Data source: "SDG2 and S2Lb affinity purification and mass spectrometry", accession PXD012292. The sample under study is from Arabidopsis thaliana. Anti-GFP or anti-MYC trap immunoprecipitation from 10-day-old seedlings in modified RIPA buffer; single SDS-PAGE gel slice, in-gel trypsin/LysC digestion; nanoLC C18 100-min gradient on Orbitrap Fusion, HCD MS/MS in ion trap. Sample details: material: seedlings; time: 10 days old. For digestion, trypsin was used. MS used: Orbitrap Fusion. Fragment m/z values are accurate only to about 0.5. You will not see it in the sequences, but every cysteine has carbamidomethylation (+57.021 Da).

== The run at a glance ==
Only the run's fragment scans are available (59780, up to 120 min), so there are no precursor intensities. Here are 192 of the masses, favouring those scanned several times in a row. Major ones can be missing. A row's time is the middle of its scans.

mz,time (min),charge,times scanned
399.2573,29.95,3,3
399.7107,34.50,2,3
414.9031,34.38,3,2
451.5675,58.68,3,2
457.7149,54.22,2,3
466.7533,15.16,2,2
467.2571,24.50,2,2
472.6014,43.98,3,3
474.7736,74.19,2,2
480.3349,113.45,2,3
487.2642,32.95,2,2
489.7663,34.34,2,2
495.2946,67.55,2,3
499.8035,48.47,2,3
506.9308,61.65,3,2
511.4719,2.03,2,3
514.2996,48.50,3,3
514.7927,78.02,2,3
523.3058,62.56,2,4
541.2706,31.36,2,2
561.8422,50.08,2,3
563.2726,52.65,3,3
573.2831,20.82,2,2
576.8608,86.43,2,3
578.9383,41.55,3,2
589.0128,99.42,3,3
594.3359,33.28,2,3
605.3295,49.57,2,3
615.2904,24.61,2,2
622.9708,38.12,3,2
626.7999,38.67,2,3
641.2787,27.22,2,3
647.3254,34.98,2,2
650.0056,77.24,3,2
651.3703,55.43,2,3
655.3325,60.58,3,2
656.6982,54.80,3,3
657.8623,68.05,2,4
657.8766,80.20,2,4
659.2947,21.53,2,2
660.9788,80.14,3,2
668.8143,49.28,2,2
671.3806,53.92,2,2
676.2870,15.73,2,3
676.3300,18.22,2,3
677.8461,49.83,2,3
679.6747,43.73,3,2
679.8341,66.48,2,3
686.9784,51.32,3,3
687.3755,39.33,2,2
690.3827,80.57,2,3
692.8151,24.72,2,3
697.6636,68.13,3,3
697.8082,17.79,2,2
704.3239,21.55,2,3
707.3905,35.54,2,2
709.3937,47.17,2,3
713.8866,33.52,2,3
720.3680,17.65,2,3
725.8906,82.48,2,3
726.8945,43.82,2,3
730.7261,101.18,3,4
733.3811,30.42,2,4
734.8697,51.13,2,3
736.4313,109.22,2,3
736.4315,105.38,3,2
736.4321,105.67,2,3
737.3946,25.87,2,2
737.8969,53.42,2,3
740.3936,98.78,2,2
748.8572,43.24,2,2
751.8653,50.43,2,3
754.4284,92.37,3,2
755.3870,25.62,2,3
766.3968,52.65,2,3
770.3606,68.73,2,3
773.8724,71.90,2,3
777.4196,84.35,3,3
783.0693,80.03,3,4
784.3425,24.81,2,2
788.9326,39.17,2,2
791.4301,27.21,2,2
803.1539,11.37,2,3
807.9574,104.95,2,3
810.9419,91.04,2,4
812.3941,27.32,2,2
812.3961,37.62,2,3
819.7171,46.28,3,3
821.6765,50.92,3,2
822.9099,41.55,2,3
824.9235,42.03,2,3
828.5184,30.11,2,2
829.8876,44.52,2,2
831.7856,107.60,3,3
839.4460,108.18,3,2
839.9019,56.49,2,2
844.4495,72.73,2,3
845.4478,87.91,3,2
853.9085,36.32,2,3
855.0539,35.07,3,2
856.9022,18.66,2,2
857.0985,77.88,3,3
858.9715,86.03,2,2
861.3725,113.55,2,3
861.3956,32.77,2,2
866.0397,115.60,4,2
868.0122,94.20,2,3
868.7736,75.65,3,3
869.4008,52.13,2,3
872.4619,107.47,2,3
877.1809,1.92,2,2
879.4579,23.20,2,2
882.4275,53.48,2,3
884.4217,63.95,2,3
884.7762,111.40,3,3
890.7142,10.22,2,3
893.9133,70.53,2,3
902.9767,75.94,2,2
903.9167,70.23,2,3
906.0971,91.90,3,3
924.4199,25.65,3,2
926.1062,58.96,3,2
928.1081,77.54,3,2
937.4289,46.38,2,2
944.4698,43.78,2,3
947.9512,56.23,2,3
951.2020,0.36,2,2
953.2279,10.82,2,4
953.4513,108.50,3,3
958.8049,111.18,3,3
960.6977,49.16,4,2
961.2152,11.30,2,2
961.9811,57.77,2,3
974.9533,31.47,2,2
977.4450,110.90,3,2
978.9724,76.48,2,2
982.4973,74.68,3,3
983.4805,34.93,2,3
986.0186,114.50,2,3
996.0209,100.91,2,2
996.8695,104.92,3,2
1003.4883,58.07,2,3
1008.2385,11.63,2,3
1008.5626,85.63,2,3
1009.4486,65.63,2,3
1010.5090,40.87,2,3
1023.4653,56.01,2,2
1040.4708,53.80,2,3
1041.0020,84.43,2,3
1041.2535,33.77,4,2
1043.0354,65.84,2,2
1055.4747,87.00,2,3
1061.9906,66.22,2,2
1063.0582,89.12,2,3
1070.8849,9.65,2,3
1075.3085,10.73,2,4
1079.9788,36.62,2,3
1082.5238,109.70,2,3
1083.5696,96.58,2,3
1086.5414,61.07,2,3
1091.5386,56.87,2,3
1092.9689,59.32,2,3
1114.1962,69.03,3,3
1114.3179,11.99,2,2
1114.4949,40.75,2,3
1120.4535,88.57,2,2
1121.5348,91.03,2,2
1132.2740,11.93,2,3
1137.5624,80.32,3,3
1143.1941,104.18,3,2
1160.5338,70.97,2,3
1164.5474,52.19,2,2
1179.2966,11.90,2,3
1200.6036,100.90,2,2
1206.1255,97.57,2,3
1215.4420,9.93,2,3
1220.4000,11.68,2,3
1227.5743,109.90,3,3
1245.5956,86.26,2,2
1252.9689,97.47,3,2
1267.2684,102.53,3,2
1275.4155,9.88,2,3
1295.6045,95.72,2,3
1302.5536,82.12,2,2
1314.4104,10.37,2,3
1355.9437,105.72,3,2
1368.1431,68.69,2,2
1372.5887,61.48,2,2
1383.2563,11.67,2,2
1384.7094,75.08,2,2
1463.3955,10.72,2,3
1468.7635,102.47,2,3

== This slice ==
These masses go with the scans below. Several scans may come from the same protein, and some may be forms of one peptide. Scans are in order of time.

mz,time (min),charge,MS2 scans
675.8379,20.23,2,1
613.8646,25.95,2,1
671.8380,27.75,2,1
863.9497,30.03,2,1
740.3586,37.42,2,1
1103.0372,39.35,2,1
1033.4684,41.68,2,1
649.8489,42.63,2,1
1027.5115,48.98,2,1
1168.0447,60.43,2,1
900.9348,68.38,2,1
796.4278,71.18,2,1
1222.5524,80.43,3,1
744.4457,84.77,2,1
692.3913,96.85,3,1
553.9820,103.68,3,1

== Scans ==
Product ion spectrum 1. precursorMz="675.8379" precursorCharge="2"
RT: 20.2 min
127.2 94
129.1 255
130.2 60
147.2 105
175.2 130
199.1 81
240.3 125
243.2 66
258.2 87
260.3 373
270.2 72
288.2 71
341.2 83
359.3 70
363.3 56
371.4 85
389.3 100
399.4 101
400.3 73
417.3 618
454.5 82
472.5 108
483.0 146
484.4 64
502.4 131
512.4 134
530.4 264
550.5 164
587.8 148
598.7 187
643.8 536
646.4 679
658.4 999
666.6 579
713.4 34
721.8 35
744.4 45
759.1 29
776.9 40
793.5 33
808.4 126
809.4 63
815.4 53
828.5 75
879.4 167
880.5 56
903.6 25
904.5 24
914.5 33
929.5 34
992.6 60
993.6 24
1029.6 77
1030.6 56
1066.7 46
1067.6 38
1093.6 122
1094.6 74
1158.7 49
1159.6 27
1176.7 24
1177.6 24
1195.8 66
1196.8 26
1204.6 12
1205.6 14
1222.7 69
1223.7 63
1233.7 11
Matches:
#1 KETLALGDSNM(ox)R (very high)
Protein: Glutamate--tRNA ligase, cytoplasmic (At5g26710, O82462)
Assigned peaks: y1 175.2, b2-H2O 240.3, b2 258.2, b3-H2O 341.2, b3 359.3, b4 472.5, prec-H2O²⁺ 666.6, b7 713.4, y7 808.4, y7 13C 809.4, b8 828.5, y8 879.4, y8 13C 880.5, y9 992.6, y9 13C 993.6, b10 1029.6, b10 13C 1030.6, y10 1093.6, y10 13C 1094.6, b11-H2O 1158.7, b11 1176.7, y11-H2O 1204.6, y11-NH3 1205.6, y11 1222.7, y11 13C 1223.7

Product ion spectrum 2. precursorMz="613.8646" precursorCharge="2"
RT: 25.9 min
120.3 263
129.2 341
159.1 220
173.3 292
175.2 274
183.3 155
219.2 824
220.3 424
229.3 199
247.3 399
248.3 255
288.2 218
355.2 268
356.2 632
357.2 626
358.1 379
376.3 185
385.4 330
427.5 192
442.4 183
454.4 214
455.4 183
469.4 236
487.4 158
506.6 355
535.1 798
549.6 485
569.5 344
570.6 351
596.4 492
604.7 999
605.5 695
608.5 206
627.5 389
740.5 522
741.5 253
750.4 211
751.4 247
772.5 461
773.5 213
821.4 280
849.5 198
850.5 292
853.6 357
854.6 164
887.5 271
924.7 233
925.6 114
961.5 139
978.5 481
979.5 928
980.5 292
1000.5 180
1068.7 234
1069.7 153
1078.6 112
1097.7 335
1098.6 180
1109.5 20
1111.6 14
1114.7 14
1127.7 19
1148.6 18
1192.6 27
Matches:
#1 SAGSALLNKPLR (very high)
Protein: tRNA-dihydrouridine(47) synthase [NAD(P)(+)]-like (At4g38890, Q9T0J6)
Assigned peaks: b2 159.1, y1 175.2, y2 288.2, b5-H2O 356.2, y3 385.4, y7²⁺ 427.5, b6-H2O 469.4, b6 487.4, y9²⁺ 506.6, y10²⁺ 535.1, y11²⁺ 570.6, prec-H2O²⁺ 604.7, y5 627.5, y6 740.5, y6 13C 741.5, y7 853.6, y7 13C 854.6, y8 924.7, y8 13C 925.6, y10 1068.7, y10 13C 1069.7

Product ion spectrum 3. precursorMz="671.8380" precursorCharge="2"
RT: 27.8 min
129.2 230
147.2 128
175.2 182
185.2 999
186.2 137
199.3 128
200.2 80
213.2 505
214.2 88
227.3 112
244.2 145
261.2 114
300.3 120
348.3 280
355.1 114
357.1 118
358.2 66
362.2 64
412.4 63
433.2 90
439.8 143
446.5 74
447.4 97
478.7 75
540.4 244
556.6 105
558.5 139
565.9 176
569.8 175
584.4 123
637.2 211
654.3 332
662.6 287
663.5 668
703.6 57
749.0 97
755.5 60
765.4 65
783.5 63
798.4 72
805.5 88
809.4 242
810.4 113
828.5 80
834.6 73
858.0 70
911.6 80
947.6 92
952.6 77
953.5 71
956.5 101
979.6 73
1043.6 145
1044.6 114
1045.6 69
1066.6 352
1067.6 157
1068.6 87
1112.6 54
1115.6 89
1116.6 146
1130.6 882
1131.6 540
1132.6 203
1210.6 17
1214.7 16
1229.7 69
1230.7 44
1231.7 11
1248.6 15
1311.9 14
Matches:
#1 IVSSM(ox)FNTVSNK (very high)
Protein: UDP-glucose 6-dehydrogenase 4 (UGD4, Q9FM01) (or a close relative)
Assigned peaks: y1-H2O 129.2, y1 147.2, a2 185.2, b2 213.2, y2-NH3 244.2, y2 261.2, b3 300.3, y3 348.3, y4 447.4, y8²⁺ 478.7, y10²⁺ 565.9, y7 809.4, y7 13C 810.4, y8 956.5, y9 1043.6, y9 13C 1044.6, y10-H2O 1112.6, y10 1130.6, y10 13C 1131.6, y11 1229.7, y11 13C 1230.7

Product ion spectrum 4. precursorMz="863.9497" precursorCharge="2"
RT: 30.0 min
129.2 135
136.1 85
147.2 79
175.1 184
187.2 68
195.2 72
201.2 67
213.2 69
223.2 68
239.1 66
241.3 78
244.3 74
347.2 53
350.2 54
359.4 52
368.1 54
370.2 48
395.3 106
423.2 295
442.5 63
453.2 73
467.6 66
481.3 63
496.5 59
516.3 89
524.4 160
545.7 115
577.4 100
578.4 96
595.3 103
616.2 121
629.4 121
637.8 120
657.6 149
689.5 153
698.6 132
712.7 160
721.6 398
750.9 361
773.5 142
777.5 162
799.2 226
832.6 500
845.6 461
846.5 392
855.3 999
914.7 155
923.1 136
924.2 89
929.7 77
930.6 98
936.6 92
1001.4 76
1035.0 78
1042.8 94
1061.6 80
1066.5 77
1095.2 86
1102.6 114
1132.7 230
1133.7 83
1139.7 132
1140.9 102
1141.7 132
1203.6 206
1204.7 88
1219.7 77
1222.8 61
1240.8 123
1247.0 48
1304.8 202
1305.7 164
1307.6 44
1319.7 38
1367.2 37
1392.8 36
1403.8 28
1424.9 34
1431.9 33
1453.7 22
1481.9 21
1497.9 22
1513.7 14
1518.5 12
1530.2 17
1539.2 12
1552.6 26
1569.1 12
Matches:
#1 TALHTAAM(ox)ANNVELVR (very high)
Protein: E3 ubiquitin-protein ligase KEG (KEG, Q9FY48)
Assigned peaks: y1 175.1, y3-NH3 370.2, a4 395.3, b4 423.2, a5 496.5, y4 516.3, b5 524.4, b6-H2O 577.4, b6 595.3, y13²⁺ 721.6, prec-H2O²⁺ 855.3, y8 914.7, y9 1061.6, y10 1132.7, y10 13C 1133.7, y11 1203.6, y11 13C 1204.7, y12 1304.8, y12 13C 1305.7, y13-NH3 1424.9, b14 1453.7

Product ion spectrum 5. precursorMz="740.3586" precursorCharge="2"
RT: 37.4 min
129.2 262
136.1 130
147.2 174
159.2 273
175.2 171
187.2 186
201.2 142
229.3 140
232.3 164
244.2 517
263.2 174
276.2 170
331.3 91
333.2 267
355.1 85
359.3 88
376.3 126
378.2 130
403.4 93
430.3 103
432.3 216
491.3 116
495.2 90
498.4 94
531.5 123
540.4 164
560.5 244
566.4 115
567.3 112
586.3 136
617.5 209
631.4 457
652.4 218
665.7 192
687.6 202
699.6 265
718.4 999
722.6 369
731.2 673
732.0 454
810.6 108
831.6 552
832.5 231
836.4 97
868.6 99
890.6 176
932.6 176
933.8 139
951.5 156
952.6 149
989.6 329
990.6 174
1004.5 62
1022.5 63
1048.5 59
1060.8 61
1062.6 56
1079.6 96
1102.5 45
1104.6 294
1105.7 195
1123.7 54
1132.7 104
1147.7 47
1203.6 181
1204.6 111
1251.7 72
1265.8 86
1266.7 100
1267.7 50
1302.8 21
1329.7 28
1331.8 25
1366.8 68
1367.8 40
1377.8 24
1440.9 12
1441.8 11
Matches:
#1 IDM(ox)DGTLSAQVTGR (very high)
Protein: E3 ubiquitin-protein ligase KEG (KEG, Q9FY48)
Assigned peaks: y1 175.2, a2 201.2, b2 229.3, y2 232.3, y3 333.2, b3 376.3, y4 432.3, b4 491.3, y10²⁺ 495.2, y5 560.5, y12-H2O²⁺ 617.5, y6 631.4, y7 718.4, prec-H2O²⁺ 731.2, y8 831.6, y8 13C 832.5, y9 932.6, y10 989.6, y10 13C 990.6, b10 1048.5, y11 1104.6, y11 13C 1105.7, b11 1147.7, y12 1251.7, y13 1366.8, y13 13C 1367.8

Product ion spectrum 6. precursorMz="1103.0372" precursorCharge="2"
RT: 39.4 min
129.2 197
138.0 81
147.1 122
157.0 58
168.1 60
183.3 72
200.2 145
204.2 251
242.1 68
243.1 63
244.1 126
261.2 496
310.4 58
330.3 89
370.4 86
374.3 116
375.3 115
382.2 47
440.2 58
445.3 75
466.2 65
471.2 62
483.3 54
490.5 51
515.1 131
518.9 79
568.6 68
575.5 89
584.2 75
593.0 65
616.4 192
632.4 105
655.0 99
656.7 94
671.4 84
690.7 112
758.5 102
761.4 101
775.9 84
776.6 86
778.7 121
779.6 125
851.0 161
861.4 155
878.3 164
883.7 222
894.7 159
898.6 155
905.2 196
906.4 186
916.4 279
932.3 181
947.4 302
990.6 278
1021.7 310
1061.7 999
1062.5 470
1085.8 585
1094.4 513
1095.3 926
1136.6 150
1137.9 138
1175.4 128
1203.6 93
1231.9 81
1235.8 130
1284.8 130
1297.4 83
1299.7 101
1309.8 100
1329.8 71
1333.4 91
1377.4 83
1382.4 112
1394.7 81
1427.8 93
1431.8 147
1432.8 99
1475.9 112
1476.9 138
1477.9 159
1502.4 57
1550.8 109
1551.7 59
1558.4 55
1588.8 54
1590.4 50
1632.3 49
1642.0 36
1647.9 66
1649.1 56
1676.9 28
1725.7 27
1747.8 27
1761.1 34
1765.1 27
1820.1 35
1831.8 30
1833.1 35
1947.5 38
Matches:
#1 AQLGATLNHYNNEYGNAINK (very high)
Protein: Annexin D2 (ANN2, Q9XEE2)
Assigned peaks: y1-H2O 129.2, y1 147.1, b2-NH3 183.3, b2 200.2, y2-NH3 244.1, y2 261.2, b4 370.4, y3 374.3, y4 445.3, y6 616.4, y7-H2O 761.4, y13²⁺ 775.9, y7 779.6, y17²⁺ 947.4, prec-H2O²⁺ 1094.4, y10 1136.6, y11 1299.7, y13 1550.8, y13 13C 1551.7, y15-NH3 1747.8, y15 1765.1, b17 1831.8

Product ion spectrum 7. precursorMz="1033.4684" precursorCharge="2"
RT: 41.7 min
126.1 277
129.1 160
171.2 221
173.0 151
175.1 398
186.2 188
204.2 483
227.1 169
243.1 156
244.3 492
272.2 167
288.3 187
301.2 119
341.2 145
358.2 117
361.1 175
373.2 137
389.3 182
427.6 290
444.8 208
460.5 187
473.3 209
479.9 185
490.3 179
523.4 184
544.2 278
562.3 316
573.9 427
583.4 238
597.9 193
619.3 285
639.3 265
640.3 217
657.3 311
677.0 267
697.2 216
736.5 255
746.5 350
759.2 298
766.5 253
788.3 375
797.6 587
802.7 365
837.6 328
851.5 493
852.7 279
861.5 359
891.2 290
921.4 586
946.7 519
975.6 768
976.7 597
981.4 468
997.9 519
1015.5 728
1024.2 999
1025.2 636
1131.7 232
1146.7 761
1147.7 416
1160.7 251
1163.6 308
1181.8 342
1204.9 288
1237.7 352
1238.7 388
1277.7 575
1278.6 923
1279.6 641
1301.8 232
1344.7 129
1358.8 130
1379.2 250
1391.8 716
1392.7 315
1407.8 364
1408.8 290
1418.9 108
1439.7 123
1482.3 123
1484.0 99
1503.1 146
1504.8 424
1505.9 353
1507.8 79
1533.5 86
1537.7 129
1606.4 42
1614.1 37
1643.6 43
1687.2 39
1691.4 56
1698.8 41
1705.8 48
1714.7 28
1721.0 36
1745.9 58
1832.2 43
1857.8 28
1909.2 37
Matches:
#1 SSSGSGVILDDCNFHESVR (very high)
Protein: AP-4 complex subunit mu (AP4M, Q9SB50)
Assigned peaks: y1 or b2 175.1, b4-H2O 301.2, y3 361.1, y4-NH3 473.3, y4 490.3, b7-H2O 544.2, b7 562.3, b8-H2O 657.3, b9 788.3, y13²⁺ 802.7, y17²⁺ or b18²⁺ 946.7, prec-H2O²⁺ 1024.2, y9 1163.6, y10 1278.6, y10 13C 1279.6, y11 1391.8, y11 13C 1392.7, b14 1439.7, y12 1504.8, y12 13C 1505.9, b16 1705.8

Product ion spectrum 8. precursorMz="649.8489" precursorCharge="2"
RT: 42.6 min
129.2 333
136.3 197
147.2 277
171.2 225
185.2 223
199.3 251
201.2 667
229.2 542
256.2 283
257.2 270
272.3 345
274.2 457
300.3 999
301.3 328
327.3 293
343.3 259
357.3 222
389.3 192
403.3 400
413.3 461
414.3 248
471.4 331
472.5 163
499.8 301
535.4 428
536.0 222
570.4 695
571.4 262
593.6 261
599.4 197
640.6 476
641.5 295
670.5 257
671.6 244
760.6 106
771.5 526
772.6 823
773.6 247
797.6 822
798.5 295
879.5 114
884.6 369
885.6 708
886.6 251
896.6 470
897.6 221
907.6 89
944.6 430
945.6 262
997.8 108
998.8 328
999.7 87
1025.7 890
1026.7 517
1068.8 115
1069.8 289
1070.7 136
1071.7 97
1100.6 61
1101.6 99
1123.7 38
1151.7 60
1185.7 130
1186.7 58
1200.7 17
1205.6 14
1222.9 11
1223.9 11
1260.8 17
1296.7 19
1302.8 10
Matches:
#1 ICEVNIVQAPR (very high)
Protein: E3 ubiquitin-protein ligase KEG (KEG, Q9FY48)
Assigned peaks: b2-H2O 256.2, y2 272.3, b2 274.2, y3 343.3, b3 403.3, y4 471.4, y5 570.4, y5 13C 571.4, y10²⁺ 593.6, b5-NH3 599.4, prec-H2O²⁺ 640.6, y7 797.6, y7 13C 798.5, y8-NH3 879.5, y8 896.6, y8 13C 897.6, y9 1025.7, y9 13C 1026.7, y10 1185.7, y10 13C 1186.7

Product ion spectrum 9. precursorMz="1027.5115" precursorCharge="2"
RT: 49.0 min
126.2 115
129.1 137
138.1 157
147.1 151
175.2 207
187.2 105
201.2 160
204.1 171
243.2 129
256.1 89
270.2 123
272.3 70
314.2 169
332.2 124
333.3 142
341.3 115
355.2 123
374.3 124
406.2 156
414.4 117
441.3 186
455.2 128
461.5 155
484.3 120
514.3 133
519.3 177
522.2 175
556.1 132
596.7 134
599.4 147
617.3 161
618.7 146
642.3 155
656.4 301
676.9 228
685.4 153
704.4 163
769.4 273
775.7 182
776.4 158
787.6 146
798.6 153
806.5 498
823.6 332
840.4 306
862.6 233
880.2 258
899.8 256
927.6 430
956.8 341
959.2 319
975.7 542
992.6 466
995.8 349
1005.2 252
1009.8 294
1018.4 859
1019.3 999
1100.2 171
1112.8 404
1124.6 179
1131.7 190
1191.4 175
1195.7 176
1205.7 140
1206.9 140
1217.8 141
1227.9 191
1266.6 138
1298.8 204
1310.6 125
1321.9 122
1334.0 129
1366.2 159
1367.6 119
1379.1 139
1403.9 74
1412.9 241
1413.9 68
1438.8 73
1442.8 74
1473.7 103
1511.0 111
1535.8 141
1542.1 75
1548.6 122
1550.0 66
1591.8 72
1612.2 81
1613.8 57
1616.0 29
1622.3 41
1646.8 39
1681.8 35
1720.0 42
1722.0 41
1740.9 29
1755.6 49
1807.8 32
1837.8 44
Matches:
#1 SLLEAQNADGQSALHLACR (very high)
Protein: E3 ubiquitin-protein ligase KEG (KEG, Q9FY48)
Assigned peaks: y1 175.2, b2 201.2, b3 314.2, y3 406.2, b5 514.3, y4 519.3, b6 642.3, y5 656.4, y6 769.4, y15²⁺ 806.5, y7-NH3 823.6, y7 840.4, y8 927.6, prec-H2O²⁺ 1018.4, y10 1112.8, y11 1227.9, y12 1298.8, y13 1412.9, y13 13C 1413.9, b15 1535.8, b17 1720.0, y16 1740.9

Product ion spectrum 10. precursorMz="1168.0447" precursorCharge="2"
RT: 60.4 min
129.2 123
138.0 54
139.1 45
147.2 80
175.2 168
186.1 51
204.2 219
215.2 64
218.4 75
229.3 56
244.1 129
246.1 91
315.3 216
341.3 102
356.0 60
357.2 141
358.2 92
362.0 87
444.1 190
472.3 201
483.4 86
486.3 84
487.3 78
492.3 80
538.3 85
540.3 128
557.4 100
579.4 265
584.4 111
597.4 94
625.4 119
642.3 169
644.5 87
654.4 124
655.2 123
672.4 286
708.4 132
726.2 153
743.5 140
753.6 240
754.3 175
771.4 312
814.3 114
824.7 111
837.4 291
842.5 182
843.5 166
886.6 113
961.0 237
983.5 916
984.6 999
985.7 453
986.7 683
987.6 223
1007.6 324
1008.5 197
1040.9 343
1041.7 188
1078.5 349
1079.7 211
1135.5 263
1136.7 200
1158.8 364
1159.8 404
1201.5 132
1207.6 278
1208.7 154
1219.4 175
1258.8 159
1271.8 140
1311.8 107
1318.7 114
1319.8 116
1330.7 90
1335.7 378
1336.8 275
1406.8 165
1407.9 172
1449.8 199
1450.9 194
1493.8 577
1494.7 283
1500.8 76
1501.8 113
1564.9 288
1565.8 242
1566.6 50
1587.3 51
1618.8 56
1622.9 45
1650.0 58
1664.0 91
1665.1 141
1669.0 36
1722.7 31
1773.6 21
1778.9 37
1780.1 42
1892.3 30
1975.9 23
Matches:
#1 AENELDVASAQEAGLEESM(ox)VAR (very high)
Protein: Delta-1-pyrroline-5-carboxylate synthase A (P5CSA, P54887)
Assigned peaks: y1 175.2, y2-NH3 229.3, y2 246.1, b3 315.3, b4 444.1, y4 492.3, b5-NH3 540.3, b5 557.4, y5 579.4, b6-H2O 654.4, b6 672.4, y6 708.4, a7 743.5, b7-H2O 753.6, b7 771.4, y7 837.4, b8 842.5, b10-NH3 983.5, y9 1007.6, y9 13C 1008.5, y10 1078.5, y10 13C 1079.7, prec-H2O²⁺ 1158.8, y11 1207.6, y11 13C 1208.7, y12-NH3 1318.7, y12-NH3 13C 1319.8, y12 1335.7, y12 13C 1336.8, y13 1406.8, y13 13C 1407.9, y14 1493.8, y14 13C 1494.7, y15 1564.9, y15 13C 1565.8, y16 1664.0, y17 1778.9, y17 13C 1780.1

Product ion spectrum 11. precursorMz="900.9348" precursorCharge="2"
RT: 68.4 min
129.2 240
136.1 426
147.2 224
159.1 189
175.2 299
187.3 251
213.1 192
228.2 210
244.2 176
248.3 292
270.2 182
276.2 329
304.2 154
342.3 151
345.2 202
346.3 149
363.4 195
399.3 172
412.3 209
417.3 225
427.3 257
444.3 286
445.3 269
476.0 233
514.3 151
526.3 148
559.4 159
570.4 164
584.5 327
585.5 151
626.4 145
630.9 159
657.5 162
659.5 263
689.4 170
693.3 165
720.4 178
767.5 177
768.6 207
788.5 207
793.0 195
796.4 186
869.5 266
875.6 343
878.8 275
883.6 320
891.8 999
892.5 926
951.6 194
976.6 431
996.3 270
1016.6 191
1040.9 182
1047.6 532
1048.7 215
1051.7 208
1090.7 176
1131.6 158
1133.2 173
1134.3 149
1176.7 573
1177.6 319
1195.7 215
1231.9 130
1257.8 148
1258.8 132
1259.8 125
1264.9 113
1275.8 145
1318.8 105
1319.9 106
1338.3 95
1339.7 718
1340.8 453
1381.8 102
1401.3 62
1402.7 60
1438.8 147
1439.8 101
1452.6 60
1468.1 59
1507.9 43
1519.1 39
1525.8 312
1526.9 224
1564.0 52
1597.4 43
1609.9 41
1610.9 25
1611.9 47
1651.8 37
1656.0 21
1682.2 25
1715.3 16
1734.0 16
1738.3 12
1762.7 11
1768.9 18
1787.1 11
Matches:
#1 QFSVYEATSEELIER (very high)
Protein: tRNA-dihydrouridine(47) synthase [NAD(P)(+)]-like (At4g38890, Q9T0J6)
Assigned peaks: immonium Y 136.1, y1 175.2, a2 248.3, b2 276.2, y2 304.2, b3-H2O 345.2, b3 363.4, y3-H2O 399.3, y3 417.3, b4-H2O 444.3, y5 659.5, y6 788.5, y7 875.6, prec-H2O²⁺ 891.8, y8 976.6, y9 1047.6, y9 13C 1048.7, y10 1176.7, y10 13C 1177.6, y11 1339.7, y11 13C 1340.8, y12 1438.8, y12 13C 1439.8, y13-H2O 1507.9, y13 1525.8, y13 13C 1526.9, b14-NH3 1609.9, b14-NH3 13C 1610.9, y14-NH3 1656.0

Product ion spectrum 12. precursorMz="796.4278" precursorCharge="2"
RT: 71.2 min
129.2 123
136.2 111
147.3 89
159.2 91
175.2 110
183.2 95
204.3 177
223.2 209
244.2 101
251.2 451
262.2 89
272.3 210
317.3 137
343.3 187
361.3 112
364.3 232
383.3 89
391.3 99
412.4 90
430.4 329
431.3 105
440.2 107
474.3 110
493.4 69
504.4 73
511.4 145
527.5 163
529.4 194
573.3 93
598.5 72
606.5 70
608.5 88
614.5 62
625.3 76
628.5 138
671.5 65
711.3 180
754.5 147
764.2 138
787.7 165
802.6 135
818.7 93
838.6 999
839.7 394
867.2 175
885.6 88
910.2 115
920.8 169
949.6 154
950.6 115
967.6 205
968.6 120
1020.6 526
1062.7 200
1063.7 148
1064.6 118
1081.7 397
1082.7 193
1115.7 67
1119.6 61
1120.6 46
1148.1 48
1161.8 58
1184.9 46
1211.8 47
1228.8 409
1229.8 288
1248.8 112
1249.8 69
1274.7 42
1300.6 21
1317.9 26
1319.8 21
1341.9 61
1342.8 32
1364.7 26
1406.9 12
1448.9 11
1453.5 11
Matches:
#1 SYIFNEPIVVSPAR (very high)
Protein: AP-4 complex subunit mu (AP4M, Q9SB50)
Assigned peaks: immonium Y 136.2, y1 175.2, a2 223.2, b2 251.2, y3 343.3, b3 364.3, y4-H2O 412.4, y4 430.4, y4 13C 431.3, b4-H2O 493.4, b4 511.4, y5 529.4, b5-NH3 608.5, b5 625.3, y6 628.5, y12²⁺ 671.5, b6 754.5, prec-H2O²⁺ 787.7, y8 838.6, y8 13C 839.7, y9 967.6, y9 13C 968.6, y10 1081.7, y10 13C 1082.7, y11-NH3 1211.8, y11 1228.8, y11 13C 1229.8, y12 1341.9, y12 13C 1342.8

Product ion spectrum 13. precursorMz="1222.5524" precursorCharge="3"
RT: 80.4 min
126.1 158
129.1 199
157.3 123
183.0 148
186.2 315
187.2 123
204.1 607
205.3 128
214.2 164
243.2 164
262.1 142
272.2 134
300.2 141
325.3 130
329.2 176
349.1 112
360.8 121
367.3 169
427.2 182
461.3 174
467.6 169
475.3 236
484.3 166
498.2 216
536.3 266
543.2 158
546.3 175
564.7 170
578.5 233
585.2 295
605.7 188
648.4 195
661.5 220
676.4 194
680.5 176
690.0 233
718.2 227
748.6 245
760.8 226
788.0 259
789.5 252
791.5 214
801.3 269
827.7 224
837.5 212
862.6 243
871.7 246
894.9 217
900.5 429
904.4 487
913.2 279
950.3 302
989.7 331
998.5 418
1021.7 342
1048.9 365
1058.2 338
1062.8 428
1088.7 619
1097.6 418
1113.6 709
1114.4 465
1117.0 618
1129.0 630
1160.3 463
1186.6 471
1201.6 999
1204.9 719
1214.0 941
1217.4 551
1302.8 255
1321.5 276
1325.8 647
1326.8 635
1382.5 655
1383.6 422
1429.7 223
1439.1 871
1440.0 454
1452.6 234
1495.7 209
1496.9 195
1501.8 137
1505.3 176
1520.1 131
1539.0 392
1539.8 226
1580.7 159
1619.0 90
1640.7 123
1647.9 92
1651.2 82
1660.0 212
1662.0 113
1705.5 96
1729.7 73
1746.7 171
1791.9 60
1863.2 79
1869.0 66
Matches:
#1 GANSCVSLLLESGSDCNIQDDEGDNAFHIAADAAK selected as M+1 (very low)
#2 GANSCVSLLLESGSDCNIQ(deam)DDEGDNAFHIAADAAK (very low)
#3 GANSCVSLLLESGSDCN(deam)IQDDEGDNAFHIAADAAK (very low)
Protein: E3 ubiquitin-protein ligase KEG (KEG, Q9FY48), if the peptide is right
Assigned peaks, taking the likeliest candidate: b2 129.1, b3 243.2, y3-NH3 272.2, y5 475.3, y6 546.3, b7 676.4, b8 789.5, b10-NH3 998.5, y23²⁺ 1217.4, y25²⁺ 1325.8, y26²⁺ 1382.5, y14 1429.7, y27²⁺ 1439.1, y29²⁺ 1539.0, b17-H2O 1746.7

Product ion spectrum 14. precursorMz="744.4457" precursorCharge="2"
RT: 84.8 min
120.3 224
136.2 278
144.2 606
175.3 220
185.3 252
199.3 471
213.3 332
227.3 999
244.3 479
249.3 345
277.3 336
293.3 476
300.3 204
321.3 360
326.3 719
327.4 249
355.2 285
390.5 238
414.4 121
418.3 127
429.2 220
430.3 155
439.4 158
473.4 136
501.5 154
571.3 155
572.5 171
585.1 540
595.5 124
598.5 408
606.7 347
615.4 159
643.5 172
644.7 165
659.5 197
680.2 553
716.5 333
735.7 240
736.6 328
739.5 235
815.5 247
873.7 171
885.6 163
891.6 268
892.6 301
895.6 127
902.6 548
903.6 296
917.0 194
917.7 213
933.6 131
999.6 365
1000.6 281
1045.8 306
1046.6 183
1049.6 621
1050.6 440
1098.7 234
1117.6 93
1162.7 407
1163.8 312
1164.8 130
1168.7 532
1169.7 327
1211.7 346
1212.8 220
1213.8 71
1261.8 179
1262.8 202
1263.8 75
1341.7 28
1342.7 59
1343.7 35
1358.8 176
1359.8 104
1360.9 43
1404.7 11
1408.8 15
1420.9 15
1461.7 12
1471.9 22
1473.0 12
Matches:
#1 LLVLFSVTNSGLPK (very high)
Protein: Vacuolar protein-sorting-associated protein 33 homolog (VPS33, Q94KJ7)
Assigned peaks: a2 199.3, b2 227.3, y2 244.3, b3 326.3, y4 414.4, b4 439.4, y5 501.5, y6 615.4, y7 716.5, prec-H2O²⁺ 735.7, y8 815.5, b8 873.7, y9-NH3 885.6, y9 902.6, y9 13C 903.6, y10 1049.6, y10 13C 1050.6, y11 1162.7, y11 13C 1163.8, y12 1261.8, b13 1341.7

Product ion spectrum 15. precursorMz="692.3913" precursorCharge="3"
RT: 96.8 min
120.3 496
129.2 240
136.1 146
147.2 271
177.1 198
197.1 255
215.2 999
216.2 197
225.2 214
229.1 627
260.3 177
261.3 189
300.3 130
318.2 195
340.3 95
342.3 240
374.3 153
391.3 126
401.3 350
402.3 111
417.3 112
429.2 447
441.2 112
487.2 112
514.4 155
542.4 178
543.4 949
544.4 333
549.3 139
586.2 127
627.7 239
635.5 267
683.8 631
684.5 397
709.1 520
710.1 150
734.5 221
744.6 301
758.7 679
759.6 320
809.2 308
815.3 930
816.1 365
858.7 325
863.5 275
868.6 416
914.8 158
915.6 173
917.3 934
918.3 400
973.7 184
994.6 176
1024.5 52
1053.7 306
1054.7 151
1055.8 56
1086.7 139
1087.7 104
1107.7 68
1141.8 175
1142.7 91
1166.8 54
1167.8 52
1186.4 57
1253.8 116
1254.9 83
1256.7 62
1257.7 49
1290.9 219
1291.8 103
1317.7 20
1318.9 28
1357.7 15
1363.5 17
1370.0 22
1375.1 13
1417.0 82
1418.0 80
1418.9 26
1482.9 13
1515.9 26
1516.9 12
Matches:
#1 EIGFIVYSIGKPLDPWLK (very high)
Protein: UDP-glucose 6-dehydrogenase 4 (UGD4, Q9FM01)
Assigned peaks: immonium F 120.3, y1-H2O 129.2, immonium Y 136.1, y1 147.2, a2 215.2, b2-H2O 225.2, y2 260.3, b3 300.3, b5-H2O 542.4, y4 543.4, y4 13C 544.4, y11²⁺ 627.7, y12²⁺ 709.1, y13²⁺ 758.7, y14²⁺ 815.3, y7 868.6, y16²⁺ 917.3, y17²⁺ 973.7, y9 1053.7, y9 13C 1054.7, y10 1166.8, y11 1253.8, y11 13C 1254.9, y12 1417.0, y13 1515.9, y13 13C 1516.9

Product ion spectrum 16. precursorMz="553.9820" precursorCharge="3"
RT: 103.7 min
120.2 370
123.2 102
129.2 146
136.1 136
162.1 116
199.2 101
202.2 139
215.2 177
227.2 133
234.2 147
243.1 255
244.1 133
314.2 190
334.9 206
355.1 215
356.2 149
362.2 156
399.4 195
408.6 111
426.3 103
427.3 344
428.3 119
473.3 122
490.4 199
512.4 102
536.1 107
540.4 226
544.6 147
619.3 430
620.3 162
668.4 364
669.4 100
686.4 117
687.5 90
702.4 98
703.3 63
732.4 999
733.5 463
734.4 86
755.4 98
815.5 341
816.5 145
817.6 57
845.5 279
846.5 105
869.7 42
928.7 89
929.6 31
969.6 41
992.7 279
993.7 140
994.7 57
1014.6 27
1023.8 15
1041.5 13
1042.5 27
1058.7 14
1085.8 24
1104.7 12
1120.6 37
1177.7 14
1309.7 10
Matches:
#1 IEALIQFILEQGASK (very high)
Protein: Glutamate--tRNA ligase, cytoplasmic (At5g26710, O82462)
Assigned peaks: immonium F 120.2, y1-H2O 129.2, a2 215.2, y2 234.2, b2 243.1, b3 314.2, b6²⁺ 334.9, y4 362.2, b7-H2O²⁺ or a4 399.4, b7²⁺ 408.6, b4 427.3, b4 13C 428.3, y5-NH3 473.3, y5 490.4, a5 or b9-H2O²⁺ 512.4, b5 540.4, y6 619.3, y6 13C 620.3, b6 668.4, b6 13C 669.4, y7 732.4, y7 13C 733.5, b7 815.5, b7 13C 816.5, y8 845.5, y8 13C 846.5, b8 928.7, b8 13C 929.6, y9 992.7, y9 13C 993.7, y10 1120.6

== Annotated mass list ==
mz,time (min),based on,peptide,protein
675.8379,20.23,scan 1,KETLALGDSNM(ox)R,At5g26710
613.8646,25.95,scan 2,SAGSALLNKPLR,At4g38890
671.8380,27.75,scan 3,IVSSM(ox)FNTVSNK,UGD4 (or a close relative)
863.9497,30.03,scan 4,TALHTAAM(ox)ANNVELVR,KEG
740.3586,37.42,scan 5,IDM(ox)DGTLSAQVTGR,KEG
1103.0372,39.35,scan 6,AQLGATLNHYNNEYGNAINK,ANN2
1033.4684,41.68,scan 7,SSSGSGVILDDCNFHESVR,AP4M
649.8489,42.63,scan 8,ICEVNIVQAPR,KEG
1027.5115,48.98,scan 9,SLLEAQNADGQSALHLACR,KEG
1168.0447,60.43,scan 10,AENELDVASAQEAGLEESM(ox)VAR,P5CSA
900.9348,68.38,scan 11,QFSVYEATSEELIER,At4g38890
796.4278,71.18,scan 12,SYIFNEPIVVSPAR,AP4M
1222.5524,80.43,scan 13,GANSCVSLLLESGSDCNIQDDEGDNAFHIAADAAK selected as M+1 (only a guess),"KEG, if the peptide is right"
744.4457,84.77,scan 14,LLVLFSVTNSGLPK,VPS33
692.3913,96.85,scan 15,EIGFIVYSIGKPLDPWLK,UGD4
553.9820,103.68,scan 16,IEALIQFILEQGASK,At5g26710

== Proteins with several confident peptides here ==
- Scans 1 and 16: 2 peptides of Glutamate--tRNA ligase, cytoplasmic (At5g26710, O82462). These scans cover residues 484-498 and 667-678 of its 719 residues.
- Scans 2 and 11: 2 peptides of tRNA-dihydrouridine(47) synthase [NAD(P)(+)]-like (At4g38890, Q9T0J6). These scans cover residues 29-43 and 438-449 of its 691 residues.
- Scans 3 and 15: 2 peptides of UDP-glucose 6-dehydrogenase 4 (UGD4, Q9FM01). These scans cover residues 314-325 and 457-474 of its 480 residues. 1 of the peptides could also come from a close relative.
- Scans 4, 5, 8 and 9: 4 peptides of E3 ubiquitin-protein ligase KEG (KEG, Q9FY48). These scans cover residues 448-458, 502-520, 728-743 and 1212-1225 of its 1625 residues. Scan 13 may belong here too.
- Scans 7 and 12: 2 peptides of AP-4 complex subunit mu (AP4M, Q9SB50). These scans cover residues 135-148 and 248-266 of its 451 residues.